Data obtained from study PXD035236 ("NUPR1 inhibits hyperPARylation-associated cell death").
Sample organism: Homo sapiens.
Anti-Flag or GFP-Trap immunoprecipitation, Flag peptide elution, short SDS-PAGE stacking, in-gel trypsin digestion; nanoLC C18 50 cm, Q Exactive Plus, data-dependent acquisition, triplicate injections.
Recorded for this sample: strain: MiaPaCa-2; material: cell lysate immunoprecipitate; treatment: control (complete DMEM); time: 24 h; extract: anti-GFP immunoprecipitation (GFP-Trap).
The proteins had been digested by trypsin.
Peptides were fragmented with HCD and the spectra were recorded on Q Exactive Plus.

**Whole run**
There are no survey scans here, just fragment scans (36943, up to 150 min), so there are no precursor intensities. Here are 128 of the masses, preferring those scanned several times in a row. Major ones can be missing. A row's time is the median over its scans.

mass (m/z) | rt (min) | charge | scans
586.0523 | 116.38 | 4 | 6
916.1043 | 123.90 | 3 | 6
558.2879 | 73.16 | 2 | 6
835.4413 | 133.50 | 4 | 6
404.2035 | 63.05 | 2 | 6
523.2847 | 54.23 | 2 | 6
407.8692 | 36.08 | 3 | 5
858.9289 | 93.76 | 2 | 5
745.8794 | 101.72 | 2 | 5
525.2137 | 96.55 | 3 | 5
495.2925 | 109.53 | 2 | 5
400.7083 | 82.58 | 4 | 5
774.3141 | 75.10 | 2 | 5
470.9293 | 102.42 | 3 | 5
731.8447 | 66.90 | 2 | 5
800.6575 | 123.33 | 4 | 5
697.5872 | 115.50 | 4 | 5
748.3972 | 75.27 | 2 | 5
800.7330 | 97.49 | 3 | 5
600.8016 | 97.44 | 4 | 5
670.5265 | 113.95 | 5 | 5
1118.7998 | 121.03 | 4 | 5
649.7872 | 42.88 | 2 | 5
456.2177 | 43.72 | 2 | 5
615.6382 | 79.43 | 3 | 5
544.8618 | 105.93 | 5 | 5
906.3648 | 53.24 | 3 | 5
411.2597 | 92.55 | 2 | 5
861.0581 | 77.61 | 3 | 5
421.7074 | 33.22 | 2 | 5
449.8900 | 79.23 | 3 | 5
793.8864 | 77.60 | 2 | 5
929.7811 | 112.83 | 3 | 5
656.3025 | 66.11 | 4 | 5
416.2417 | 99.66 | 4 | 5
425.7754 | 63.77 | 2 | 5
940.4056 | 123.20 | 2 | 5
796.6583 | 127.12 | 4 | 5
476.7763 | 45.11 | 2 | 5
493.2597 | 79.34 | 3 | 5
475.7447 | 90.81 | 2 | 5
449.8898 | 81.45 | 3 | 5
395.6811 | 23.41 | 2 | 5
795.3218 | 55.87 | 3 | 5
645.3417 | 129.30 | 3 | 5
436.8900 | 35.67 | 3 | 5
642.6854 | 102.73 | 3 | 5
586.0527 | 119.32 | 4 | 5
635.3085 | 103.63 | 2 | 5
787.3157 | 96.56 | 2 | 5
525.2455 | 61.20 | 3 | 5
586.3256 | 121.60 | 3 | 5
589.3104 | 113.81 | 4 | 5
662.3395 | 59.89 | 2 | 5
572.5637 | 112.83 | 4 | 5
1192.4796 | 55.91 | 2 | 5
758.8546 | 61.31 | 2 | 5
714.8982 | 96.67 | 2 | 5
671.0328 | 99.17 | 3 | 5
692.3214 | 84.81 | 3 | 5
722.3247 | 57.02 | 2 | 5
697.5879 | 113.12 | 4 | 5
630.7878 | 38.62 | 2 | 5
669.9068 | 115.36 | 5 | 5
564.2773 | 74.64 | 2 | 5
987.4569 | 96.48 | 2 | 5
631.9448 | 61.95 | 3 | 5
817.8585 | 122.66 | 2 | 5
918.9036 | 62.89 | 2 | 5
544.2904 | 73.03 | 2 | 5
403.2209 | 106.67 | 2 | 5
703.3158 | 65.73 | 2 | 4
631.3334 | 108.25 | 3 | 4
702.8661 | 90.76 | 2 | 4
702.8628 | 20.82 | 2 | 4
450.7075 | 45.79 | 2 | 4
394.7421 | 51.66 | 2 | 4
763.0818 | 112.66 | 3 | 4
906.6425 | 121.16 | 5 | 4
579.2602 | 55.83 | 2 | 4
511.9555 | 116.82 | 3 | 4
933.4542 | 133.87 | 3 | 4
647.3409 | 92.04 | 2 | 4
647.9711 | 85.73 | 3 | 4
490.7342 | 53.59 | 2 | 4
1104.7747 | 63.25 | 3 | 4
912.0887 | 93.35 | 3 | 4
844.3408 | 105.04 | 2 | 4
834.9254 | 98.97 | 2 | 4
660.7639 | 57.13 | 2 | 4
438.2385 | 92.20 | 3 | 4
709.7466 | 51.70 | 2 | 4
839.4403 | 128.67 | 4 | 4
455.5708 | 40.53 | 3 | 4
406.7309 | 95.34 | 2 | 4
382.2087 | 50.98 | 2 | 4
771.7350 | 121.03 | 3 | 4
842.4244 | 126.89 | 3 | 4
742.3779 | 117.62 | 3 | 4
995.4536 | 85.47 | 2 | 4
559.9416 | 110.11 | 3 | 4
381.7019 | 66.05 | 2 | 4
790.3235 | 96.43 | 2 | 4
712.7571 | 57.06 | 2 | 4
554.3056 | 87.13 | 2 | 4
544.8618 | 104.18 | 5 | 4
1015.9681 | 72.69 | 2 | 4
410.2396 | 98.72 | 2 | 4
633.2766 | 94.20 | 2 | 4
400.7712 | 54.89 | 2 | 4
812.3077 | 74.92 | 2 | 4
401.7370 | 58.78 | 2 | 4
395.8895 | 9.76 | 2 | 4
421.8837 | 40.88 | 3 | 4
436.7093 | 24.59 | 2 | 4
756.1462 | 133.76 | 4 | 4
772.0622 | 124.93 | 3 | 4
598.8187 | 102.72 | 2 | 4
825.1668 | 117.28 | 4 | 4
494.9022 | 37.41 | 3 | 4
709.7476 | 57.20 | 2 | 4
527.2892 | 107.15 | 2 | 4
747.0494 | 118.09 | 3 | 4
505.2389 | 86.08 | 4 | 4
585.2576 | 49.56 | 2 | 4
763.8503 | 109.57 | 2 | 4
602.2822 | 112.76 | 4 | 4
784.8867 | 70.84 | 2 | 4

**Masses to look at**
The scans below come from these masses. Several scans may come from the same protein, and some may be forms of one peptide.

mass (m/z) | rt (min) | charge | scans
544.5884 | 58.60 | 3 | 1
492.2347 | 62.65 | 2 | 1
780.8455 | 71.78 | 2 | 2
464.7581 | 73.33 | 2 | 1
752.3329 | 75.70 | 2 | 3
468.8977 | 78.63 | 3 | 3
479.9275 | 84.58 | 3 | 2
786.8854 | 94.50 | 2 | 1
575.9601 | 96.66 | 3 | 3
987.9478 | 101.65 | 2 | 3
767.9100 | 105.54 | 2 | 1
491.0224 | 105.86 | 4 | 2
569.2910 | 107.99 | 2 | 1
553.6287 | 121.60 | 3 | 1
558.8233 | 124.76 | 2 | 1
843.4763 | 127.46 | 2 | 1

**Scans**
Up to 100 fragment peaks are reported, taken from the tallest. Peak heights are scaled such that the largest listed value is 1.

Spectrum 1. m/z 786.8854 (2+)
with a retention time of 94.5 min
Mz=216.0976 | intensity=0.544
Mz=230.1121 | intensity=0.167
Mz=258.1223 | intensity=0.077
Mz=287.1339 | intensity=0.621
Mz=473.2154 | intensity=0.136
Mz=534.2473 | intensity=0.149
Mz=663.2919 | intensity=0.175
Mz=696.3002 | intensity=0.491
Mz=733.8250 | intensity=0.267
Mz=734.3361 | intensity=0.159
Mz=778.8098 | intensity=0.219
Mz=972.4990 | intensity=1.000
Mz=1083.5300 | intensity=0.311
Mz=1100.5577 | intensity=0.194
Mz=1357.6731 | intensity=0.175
First choice: SQAWQPLVEGSENK (0.90)
Interpreted peaks: y5 (534.2473), y6 (663.2919), y9 (972.4990), y10 (1100.5577), y12 (1357.6731), b2 (216.0976), b3 (287.1339), b4 (473.2154), y10-NH3 (1083.5300), internal AW (258.1223)

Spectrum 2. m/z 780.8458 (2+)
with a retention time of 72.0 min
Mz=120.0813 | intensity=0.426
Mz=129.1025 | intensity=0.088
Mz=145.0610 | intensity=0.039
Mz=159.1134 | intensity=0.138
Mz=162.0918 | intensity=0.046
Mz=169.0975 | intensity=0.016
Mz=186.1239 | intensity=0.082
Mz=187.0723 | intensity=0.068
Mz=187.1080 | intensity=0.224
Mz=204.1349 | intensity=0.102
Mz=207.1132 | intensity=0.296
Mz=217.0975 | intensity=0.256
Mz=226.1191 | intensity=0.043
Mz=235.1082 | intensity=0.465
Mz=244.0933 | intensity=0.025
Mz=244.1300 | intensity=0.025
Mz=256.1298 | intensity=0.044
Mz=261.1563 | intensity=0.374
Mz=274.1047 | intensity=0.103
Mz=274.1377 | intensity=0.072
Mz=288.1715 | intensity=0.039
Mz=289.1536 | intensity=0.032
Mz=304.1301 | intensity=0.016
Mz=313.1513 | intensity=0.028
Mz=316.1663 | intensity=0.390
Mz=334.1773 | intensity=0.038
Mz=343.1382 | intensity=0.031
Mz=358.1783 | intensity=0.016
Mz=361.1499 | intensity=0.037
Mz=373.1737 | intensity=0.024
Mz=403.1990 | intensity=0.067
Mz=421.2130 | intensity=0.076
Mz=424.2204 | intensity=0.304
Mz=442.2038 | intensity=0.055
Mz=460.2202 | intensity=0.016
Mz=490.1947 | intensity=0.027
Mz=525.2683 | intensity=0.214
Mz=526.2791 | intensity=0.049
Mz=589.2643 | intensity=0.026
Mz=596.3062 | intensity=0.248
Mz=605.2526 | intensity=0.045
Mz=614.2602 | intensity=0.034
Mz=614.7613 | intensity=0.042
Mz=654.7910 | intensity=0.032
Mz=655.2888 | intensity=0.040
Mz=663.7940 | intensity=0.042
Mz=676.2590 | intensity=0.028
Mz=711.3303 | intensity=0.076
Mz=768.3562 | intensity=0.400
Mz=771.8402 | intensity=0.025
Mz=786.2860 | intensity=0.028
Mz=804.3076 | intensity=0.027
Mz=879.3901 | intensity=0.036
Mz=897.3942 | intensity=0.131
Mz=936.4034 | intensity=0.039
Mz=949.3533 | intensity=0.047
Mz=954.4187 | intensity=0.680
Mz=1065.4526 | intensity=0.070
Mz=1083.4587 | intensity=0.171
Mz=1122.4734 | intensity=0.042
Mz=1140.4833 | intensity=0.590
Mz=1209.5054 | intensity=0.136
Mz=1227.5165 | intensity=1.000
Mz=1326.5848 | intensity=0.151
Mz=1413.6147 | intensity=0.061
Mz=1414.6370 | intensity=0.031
First choice: unknown

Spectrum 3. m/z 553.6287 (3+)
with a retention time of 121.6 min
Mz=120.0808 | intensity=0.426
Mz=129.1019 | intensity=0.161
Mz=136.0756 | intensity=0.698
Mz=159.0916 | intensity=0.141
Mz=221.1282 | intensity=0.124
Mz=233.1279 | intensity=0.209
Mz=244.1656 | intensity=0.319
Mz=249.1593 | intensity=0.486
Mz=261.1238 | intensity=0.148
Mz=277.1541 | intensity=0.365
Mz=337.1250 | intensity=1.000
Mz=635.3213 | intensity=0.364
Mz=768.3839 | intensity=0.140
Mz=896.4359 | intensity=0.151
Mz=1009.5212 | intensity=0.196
First choice: IYLPYLQNWSHPK (0.99)
Interpreted peaks: y2 (244.1656), y6 (768.3839), y7 (896.4359), y8 (1009.5212), y10²⁺ (635.3213), b2 (277.1541), y1-H2O (129.1019), a2 (249.1593), internal PY-CO (233.1279), internal PY (261.1238), Imm-Y (136.0756), Imm-W (159.0916)

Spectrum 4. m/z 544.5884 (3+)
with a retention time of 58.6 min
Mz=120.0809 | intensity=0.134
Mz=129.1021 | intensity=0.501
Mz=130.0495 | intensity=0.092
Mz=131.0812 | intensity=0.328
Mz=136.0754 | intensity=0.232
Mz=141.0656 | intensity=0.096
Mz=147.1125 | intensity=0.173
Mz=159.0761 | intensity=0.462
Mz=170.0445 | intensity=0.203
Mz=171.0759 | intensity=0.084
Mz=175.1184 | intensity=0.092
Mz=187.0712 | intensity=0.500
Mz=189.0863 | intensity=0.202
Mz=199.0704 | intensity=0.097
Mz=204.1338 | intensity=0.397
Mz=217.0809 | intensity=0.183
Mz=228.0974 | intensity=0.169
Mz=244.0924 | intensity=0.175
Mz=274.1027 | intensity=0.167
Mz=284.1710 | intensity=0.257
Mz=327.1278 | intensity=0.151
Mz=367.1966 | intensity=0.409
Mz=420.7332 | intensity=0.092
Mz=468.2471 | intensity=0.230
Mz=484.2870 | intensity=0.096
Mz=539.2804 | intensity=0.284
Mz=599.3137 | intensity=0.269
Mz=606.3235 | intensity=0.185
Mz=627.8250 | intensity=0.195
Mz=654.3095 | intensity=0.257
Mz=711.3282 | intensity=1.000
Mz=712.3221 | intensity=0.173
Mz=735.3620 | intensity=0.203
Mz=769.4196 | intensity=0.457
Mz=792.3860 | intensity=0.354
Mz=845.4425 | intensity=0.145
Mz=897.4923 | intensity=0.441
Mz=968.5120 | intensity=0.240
First choice: KFSVSGEGEGDATYGK (0.99)
Interpreted peaks: y1 (147.1125), y2 (204.1338), y3 (367.1966), y4 (468.2471), y5 (539.2804), y6 (654.3095), y7 (711.3282), b6 (606.3235), b7 (735.3620), b8 (792.3860), y1-H2O (129.1021), internal GEG (244.0924), internal SGE (274.1027), Imm-F (120.0809), Imm-Y (136.0754)

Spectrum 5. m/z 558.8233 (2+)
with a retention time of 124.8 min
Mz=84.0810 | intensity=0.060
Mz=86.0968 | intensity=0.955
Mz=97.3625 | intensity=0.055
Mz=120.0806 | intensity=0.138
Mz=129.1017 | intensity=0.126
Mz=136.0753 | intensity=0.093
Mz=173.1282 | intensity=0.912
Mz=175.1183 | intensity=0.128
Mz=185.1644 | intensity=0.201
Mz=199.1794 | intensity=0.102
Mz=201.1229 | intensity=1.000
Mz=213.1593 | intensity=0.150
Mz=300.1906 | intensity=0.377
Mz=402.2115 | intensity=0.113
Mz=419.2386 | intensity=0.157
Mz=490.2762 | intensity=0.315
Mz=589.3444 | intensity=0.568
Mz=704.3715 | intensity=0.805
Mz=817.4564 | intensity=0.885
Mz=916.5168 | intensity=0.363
First choice: SLVIGPLDFR (0.90)
Interpreted peaks: y1 (175.1183), y6 (704.3715), y7 (817.4564), y8 (916.5168), b2 (201.1229), b3 (300.1906), a2 (173.1282), internal LV-CO (185.1644), internal LV (213.1593), Imm-L/I (86.0968), Imm-F (120.0806)

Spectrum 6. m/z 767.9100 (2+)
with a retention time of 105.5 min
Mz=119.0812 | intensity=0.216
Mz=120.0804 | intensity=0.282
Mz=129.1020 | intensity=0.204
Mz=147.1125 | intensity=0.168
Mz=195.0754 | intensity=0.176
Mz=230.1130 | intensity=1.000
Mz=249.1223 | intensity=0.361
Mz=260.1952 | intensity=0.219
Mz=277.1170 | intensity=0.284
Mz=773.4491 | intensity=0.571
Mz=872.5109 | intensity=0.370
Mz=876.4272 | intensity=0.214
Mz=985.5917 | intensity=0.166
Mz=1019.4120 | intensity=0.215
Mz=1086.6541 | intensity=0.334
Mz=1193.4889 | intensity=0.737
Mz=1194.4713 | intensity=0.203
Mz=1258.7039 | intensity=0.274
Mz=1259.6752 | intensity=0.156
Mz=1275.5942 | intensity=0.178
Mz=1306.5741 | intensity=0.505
First choice: FEGDTLVNR(+0.98)IELK (0.50); or FEGDTLVN(+0.98)RIELK (0.40)
Interpreted peaks under the best match: y1 (147.1125), y2 (260.1952), y6 (773.4491), y7 (872.5109), y8 (985.5917), y9 (1086.6541), y11 (1258.7039), b2 (277.1170), b8 (876.4272), y1-H2O (129.1020), a2 (249.1223), Imm-F (120.0804)

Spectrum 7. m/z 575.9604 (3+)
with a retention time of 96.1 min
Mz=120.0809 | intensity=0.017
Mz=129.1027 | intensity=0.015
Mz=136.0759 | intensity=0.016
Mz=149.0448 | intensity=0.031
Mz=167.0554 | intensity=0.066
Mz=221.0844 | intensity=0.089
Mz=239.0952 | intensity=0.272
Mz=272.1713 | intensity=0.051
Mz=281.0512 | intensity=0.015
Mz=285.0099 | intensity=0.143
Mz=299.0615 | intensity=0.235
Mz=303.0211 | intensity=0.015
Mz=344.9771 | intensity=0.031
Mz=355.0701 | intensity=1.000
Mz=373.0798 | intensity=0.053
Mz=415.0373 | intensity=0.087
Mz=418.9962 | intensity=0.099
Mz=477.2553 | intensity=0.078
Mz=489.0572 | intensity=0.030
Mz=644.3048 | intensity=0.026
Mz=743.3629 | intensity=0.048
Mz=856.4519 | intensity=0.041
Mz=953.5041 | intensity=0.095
First choice: ETNLDSLPLVD(+57.02)THSK (0.20); or ETNLDSLPLVDTH(+57.02)SK (0.15); or something else (0.65)
Interpreted peaks under the best match: y5 (644.3048), y6 (743.3629), y7 (856.4519), y8 (953.5041), y8²⁺ (477.2553), y1-H2O (129.1027)

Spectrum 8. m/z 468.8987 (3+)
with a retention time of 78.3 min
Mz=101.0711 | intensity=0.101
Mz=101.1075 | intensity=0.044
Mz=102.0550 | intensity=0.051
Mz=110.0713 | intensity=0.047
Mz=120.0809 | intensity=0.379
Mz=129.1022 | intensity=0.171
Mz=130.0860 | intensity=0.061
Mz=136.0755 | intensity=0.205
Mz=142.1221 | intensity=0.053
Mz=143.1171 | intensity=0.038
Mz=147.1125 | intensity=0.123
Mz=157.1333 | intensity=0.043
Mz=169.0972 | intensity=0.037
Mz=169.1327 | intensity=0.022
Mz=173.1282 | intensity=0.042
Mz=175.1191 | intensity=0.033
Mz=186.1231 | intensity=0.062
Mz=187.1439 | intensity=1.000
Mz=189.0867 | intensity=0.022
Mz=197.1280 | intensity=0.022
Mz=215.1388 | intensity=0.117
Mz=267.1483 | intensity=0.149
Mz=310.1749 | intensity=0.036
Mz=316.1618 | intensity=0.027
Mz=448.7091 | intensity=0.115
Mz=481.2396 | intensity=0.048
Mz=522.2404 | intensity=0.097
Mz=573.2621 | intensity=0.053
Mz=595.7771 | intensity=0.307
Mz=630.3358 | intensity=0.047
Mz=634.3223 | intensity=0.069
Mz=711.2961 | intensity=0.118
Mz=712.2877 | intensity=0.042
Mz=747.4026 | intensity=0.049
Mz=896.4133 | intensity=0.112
First choice: TIFFK(+57.02)DDGNYK (0.70); or something else (0.30)
Interpreted peaks: y1 (147.1125), y2 (310.1749), y4 (481.2396), y6 (711.2961), y7 (896.4133), y7²⁺ (448.7091), y8²⁺ (522.2404), y9²⁺ (595.7771), b2 (215.1388), y1-H2O (129.1022), y1-NH3 (130.0860), b2-H2O (197.1280), a2 (187.1439), Imm-K (101.1075), Imm-F (120.0809), Imm-Y (136.0755)

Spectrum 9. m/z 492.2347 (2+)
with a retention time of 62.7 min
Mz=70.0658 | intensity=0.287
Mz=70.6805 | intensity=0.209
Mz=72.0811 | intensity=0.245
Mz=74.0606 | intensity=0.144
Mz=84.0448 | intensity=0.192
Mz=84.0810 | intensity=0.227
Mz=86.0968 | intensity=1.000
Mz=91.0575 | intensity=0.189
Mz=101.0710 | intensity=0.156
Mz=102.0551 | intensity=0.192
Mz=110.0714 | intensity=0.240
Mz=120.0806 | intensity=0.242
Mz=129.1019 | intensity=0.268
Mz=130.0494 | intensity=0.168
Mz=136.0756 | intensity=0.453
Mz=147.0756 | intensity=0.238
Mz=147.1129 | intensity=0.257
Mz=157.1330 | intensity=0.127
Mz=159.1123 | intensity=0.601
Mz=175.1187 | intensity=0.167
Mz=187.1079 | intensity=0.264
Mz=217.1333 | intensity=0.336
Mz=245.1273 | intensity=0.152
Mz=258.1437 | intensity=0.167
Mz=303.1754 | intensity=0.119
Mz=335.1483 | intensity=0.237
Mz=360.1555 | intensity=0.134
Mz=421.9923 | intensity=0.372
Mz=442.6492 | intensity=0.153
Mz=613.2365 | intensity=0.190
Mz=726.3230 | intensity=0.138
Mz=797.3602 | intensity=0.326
First choice: SVALYDC(+57.02)R (0.99)
Interpreted peaks: y1 (175.1187), y2 (335.1483), y4 (613.2365), y5 (726.3230), y6 (797.3602), b2 (187.1079), b3 (258.1437), a2 (159.1123), Imm-V (72.0811), Imm-L/I (86.0968), Imm-Y (136.0756)

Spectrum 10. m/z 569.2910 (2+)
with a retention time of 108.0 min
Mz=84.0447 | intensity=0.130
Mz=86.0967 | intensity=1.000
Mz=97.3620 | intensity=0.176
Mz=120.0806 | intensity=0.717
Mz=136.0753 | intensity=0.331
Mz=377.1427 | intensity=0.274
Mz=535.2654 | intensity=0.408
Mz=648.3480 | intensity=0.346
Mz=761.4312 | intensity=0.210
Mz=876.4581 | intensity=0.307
First choice: FNDLISC(+57.02)IR (0.99)
Interpreted peaks: y4 (535.2654), y5 (648.3480), y6 (761.4312), y7 (876.4581), b3 (377.1427), Imm-L/I (86.0967), Imm-F (120.0806)

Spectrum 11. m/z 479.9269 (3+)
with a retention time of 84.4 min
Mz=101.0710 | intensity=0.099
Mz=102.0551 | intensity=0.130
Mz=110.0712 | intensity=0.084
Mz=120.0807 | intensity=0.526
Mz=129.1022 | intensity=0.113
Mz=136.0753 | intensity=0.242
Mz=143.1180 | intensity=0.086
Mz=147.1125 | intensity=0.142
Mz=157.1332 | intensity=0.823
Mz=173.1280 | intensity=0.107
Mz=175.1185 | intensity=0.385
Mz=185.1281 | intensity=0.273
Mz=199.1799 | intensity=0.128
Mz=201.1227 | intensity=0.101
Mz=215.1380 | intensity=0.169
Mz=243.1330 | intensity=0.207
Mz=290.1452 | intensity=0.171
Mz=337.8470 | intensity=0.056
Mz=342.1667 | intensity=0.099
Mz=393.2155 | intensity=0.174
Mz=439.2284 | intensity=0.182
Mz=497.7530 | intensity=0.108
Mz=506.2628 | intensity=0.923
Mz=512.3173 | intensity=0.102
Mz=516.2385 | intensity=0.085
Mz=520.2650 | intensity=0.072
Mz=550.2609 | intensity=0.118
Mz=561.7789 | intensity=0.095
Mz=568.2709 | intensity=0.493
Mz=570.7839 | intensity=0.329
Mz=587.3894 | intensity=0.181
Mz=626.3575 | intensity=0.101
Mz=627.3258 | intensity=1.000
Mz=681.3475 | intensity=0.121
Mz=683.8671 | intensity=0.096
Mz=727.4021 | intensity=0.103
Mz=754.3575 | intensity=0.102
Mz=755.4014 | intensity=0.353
First choice: ALLEPELRPEDR (0.99)
Interpreted peaks: y1 (175.1185), y2 (290.1452), y4 (516.2385), y6²⁺ (393.2155), y8²⁺ (506.2628), y9²⁺ (570.7839), y10²⁺ (627.3258), y11²⁺ (683.8671), b2 (185.1281), y8-NH3²⁺ (497.7530), y9-H2O²⁺ (561.7789), a2 (157.1332), internal LE-CO (215.1380), internal LE (243.1330), Imm-E (102.0551)

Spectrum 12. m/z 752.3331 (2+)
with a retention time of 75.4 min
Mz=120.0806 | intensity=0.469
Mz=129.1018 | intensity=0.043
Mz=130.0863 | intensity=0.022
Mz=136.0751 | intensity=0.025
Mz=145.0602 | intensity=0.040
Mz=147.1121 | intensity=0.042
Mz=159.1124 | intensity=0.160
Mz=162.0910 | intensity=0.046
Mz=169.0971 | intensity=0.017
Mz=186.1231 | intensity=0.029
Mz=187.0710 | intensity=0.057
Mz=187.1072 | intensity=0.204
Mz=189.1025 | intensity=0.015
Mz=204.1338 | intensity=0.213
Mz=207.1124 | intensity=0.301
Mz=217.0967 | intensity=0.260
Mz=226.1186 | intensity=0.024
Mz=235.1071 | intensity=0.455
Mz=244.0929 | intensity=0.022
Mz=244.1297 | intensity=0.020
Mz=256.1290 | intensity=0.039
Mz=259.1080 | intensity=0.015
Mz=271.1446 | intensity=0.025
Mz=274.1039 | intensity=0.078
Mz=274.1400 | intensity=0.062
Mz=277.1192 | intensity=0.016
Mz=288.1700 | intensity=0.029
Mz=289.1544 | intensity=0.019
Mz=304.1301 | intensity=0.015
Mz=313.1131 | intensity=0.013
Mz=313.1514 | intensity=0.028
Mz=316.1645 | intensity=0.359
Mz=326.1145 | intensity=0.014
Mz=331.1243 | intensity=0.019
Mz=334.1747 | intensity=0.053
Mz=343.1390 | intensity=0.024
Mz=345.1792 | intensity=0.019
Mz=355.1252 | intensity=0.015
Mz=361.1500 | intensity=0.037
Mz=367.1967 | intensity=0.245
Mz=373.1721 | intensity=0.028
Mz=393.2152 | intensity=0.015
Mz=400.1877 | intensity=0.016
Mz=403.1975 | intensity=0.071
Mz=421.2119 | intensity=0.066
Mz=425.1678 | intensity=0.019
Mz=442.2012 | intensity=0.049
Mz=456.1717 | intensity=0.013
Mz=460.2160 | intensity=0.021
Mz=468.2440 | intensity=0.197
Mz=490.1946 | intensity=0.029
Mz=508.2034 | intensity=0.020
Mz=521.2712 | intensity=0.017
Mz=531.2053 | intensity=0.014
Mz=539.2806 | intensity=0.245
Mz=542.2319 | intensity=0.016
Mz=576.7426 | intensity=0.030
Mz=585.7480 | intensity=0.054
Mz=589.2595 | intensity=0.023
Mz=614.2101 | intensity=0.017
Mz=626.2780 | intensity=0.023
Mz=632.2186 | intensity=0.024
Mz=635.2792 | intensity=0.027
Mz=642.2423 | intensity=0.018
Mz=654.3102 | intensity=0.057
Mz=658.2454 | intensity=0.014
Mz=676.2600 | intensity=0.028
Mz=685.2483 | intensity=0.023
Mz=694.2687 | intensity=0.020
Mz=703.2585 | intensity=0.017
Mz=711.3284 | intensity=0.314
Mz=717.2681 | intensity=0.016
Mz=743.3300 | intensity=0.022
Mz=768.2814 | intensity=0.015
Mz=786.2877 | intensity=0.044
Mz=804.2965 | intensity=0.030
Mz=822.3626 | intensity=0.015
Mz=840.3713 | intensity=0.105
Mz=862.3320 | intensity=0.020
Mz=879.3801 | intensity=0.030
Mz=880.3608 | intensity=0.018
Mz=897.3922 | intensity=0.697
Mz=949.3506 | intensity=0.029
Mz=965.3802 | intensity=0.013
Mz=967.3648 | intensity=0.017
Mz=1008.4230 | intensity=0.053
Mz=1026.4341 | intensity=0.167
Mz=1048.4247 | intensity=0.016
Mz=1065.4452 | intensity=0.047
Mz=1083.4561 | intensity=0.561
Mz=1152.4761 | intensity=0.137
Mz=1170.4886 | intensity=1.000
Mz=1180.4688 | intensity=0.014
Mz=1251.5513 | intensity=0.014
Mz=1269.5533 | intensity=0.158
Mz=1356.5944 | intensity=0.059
Compared with scan 4, this peptide measures about 128.09 Da lighter. Recurring here: scan 4's y1, y2, y3, y4, y5, y6 and y7.
First choice: FSVSGEGEGDATYGK (0.99)
Interpreted peaks: y1 (147.1121), y2 (204.1338), y3 (367.1967), y4 (468.2440), y5 (539.2806), y6 (654.3102), y7 (711.3284), y8 (840.3713), y9 (897.3922), y10 (1026.4341), y11 (1083.4561), y11²⁺ (542.2319), y12 (1170.4886), y12²⁺ (585.7480), y13 (1269.5533), y13²⁺ (635.2792), y14 (1356.5944), b2 (235.1071), b3 (334.1747), b4 (421.2119), b10 (965.3802), y1-H2O (129.1018), y1-NH3 (130.0863), y2-H2O (186.1231), y2-NH3 (187.1072), y5-H2O (521.2712), y8-H2O (822.3626), y9-H2O (879.3801), y9-NH3 (880.3608), y10-H2O (1008.4230), y11-H2O (1065.4452), y12-H2O (1152.4761), y12-H2O²⁺ (576.7426), y13-H2O (1251.5513), y13-H2O²⁺ (626.2780), b2-H2O (217.0967), b3-H2O (316.1645), b4-H2O (403.1975), b5-H2O (460.2160), b6-H2O (589.2595), a2 (207.1124), a4 (393.2152), parent-H2O²⁺ (743.3300), internal SG (145.0602), internal GE (187.0710), internal VSG-H2O (226.1186), internal GEG (244.0929), internal VSG (244.1297), internal SVS-H2O (256.1290), internal SGE (274.1039), internal SVS (274.1400), internal SGEG (331.1243), internal VSGE (373.1721), Imm-F (120.0806), Imm-Y (136.0751)

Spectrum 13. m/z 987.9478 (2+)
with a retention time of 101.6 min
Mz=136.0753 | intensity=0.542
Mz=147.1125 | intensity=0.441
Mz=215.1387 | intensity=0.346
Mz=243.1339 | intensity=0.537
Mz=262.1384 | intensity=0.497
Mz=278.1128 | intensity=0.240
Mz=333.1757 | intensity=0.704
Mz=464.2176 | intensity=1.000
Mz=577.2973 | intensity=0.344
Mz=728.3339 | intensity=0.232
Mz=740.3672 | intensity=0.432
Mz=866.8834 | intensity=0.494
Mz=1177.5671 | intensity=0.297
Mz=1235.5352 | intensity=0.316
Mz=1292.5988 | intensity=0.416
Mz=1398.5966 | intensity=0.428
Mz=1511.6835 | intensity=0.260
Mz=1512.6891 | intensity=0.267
First choice: LEYNYN(+0.98)SHNVYIMADK (0.98)
Interpreted peaks: y1 (147.1125), y2 (262.1384), y3 (333.1757), y4 (464.2176), y5 (577.2973), y6 (740.3672), y10 (1177.5671), y11 (1292.5988), y12²⁺ (728.3339), y14²⁺ (866.8834), b2 (243.1339), b10 (1235.5352), b11 (1398.5966), b12 (1511.6835), a2 (215.1387), internal YN (278.1128), Imm-Y (136.0753), b12 M+1 (1512.6891)

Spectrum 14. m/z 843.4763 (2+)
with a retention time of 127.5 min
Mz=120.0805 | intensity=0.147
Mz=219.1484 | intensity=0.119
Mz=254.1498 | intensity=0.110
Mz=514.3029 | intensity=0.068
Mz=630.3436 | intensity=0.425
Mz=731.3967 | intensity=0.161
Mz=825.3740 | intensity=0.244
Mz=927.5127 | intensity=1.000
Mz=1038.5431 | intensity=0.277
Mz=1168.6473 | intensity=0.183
First choice: VFGTLLQPVTPSLADK (0.90)
Interpreted peaks: y6 (630.3436), y7 (731.3967), y9 (927.5127), y11 (1168.6473), y10-NH3 (1038.5431), a2 (219.1484), Imm-F (120.0805)

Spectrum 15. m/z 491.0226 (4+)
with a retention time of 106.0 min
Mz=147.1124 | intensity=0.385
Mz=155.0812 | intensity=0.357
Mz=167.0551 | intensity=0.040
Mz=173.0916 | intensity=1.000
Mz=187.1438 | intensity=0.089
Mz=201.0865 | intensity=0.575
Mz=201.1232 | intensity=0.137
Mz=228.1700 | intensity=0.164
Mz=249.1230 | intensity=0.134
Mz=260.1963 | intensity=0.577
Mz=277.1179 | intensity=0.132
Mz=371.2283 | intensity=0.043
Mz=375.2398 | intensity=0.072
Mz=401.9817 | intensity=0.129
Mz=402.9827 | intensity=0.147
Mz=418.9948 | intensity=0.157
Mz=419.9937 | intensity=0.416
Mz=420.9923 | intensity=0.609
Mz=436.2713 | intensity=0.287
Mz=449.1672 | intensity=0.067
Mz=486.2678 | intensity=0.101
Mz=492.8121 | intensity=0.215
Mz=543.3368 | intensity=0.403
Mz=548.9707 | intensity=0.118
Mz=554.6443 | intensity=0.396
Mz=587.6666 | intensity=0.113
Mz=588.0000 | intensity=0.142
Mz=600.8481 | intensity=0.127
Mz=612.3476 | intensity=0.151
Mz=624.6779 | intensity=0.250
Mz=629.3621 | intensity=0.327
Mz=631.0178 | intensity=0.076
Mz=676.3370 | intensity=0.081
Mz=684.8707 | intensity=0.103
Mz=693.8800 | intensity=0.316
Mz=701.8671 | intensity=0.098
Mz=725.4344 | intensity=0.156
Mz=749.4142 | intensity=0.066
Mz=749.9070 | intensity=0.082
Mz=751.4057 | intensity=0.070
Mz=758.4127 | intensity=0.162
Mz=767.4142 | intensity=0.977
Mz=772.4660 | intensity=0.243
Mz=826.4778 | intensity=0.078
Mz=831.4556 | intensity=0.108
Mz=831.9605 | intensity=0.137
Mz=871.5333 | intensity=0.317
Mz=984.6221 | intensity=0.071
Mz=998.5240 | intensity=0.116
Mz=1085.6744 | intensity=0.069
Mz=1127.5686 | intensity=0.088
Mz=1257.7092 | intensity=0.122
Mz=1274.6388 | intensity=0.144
First choice: AEVKFEGDTLVNRIELK (0.99)
Interpreted peaks: y1 (147.1124), y2 (260.1963), y6 (772.4660), y7 (871.5333), y7²⁺ (436.2713), y8 (984.6221), y8²⁺ (492.8121), y9 (1085.6744), y9²⁺ (543.3368), y10²⁺ (600.8481), y11 (1257.7092), y11²⁺ (629.3621), y12²⁺ (693.8800), y13²⁺ (767.4142), y14²⁺ (831.4556), y14³⁺ (554.6443), y15³⁺ (587.6666), b2 (201.0865), y3-H2O (371.2283), y12-H2O²⁺ (684.8707), y13-H2O²⁺ (758.4127), a2 (173.0916), internal VK (228.1700), internal FE-CO (249.1230), internal FE (277.1179), internal VKF (375.2398), internal FEGD (449.1672), y15³⁺ M+1 (588.0000), y14²⁺ M+1 (831.9605)

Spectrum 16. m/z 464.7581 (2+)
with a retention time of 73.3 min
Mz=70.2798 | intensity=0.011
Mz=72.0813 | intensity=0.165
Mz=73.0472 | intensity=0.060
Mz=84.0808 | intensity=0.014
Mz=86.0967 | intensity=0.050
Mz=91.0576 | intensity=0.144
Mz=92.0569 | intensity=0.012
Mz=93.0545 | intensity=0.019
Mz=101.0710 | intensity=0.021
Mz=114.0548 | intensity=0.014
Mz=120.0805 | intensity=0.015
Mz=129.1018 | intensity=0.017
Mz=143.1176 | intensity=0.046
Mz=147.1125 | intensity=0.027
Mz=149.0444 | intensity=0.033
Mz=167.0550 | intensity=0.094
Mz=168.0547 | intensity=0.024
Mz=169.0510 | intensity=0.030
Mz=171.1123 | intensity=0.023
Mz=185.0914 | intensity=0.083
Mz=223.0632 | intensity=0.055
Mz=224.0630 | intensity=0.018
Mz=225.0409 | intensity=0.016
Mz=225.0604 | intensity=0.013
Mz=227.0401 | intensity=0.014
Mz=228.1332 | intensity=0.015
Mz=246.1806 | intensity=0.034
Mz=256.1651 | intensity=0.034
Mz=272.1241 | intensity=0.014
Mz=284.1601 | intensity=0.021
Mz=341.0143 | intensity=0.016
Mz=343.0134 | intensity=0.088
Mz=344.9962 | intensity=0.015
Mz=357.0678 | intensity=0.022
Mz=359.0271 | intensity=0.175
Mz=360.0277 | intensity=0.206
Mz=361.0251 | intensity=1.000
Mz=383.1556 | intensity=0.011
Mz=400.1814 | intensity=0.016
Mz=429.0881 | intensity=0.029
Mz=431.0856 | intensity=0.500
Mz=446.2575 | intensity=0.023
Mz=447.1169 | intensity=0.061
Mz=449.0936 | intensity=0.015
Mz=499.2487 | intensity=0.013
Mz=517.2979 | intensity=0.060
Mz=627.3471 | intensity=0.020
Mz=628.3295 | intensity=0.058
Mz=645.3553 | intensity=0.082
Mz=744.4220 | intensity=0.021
First choice: (+42.01)-AAVQAAEVK (0.99)
Interpreted peaks: y1 (147.1125), y2 (246.1806), y4 (446.2575), y5 (517.2979), y6 (645.3553), y7 (744.4220), b1 (114.0548), b2 (185.0914), b3 (284.1601), y1-H2O (129.1018), y6-H2O (627.3471), y6-NH3 (628.3295), a3 (256.1651), Imm-V (72.0813), Imm-K-NH3 (84.0808), Imm-Q (101.0710)

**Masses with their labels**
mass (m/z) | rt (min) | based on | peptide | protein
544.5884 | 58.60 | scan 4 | KFSVSGEGEGDATYGK | GFP
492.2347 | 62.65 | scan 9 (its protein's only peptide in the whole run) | SVALYDC(+57.02)R | PWP1 (rests on one peptide)
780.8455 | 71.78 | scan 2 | unassigned | -
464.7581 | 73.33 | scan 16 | (+42.01)-AAVQAAEVK | KARS1
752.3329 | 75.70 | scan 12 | FSVSGEGEGDATYGK | GFP
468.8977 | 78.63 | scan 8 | TIFFK(+57.02)DDGNYK (uncertain) | GFP, if the peptide is right
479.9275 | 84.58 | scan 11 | ALLEPELRPEDR | EEF1AKMT4 (or a close relative)
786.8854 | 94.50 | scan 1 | SQAWQPLVEGSENK | SVIL
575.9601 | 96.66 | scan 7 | ETNLDSLPLVD(+57.02)THSK (only a guess) | VIM, if the peptide is right
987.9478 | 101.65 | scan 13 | LEYNYN(+0.98)SHNVYIMADK | GFP
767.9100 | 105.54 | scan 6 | FEGDTLVNR(+0.98)IELK (site uncertain) | GFP
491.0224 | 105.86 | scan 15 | AEVKFEGDTLVNRIELK | GFP
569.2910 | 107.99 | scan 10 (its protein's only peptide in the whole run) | FNDLISC(+57.02)IR | SRGAP1 (rests on one peptide)
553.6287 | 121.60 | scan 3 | IYLPYLQNWSHPK | UEVLD
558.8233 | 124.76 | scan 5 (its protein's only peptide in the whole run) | SLVIGPLDFR | VPS13B (rests on one peptide)
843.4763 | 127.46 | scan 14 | VFGTLLQPVTPSLADK | MARS2

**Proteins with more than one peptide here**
- Scans 4, 6, 12, 13 and 15: 5 peptides of Green fluorescent protein (GFP, P42212, Aequorea victoria). These scans cover residues 26-41, 110-126 and 141-156 of its 238 residues. Scan 8 may belong here too.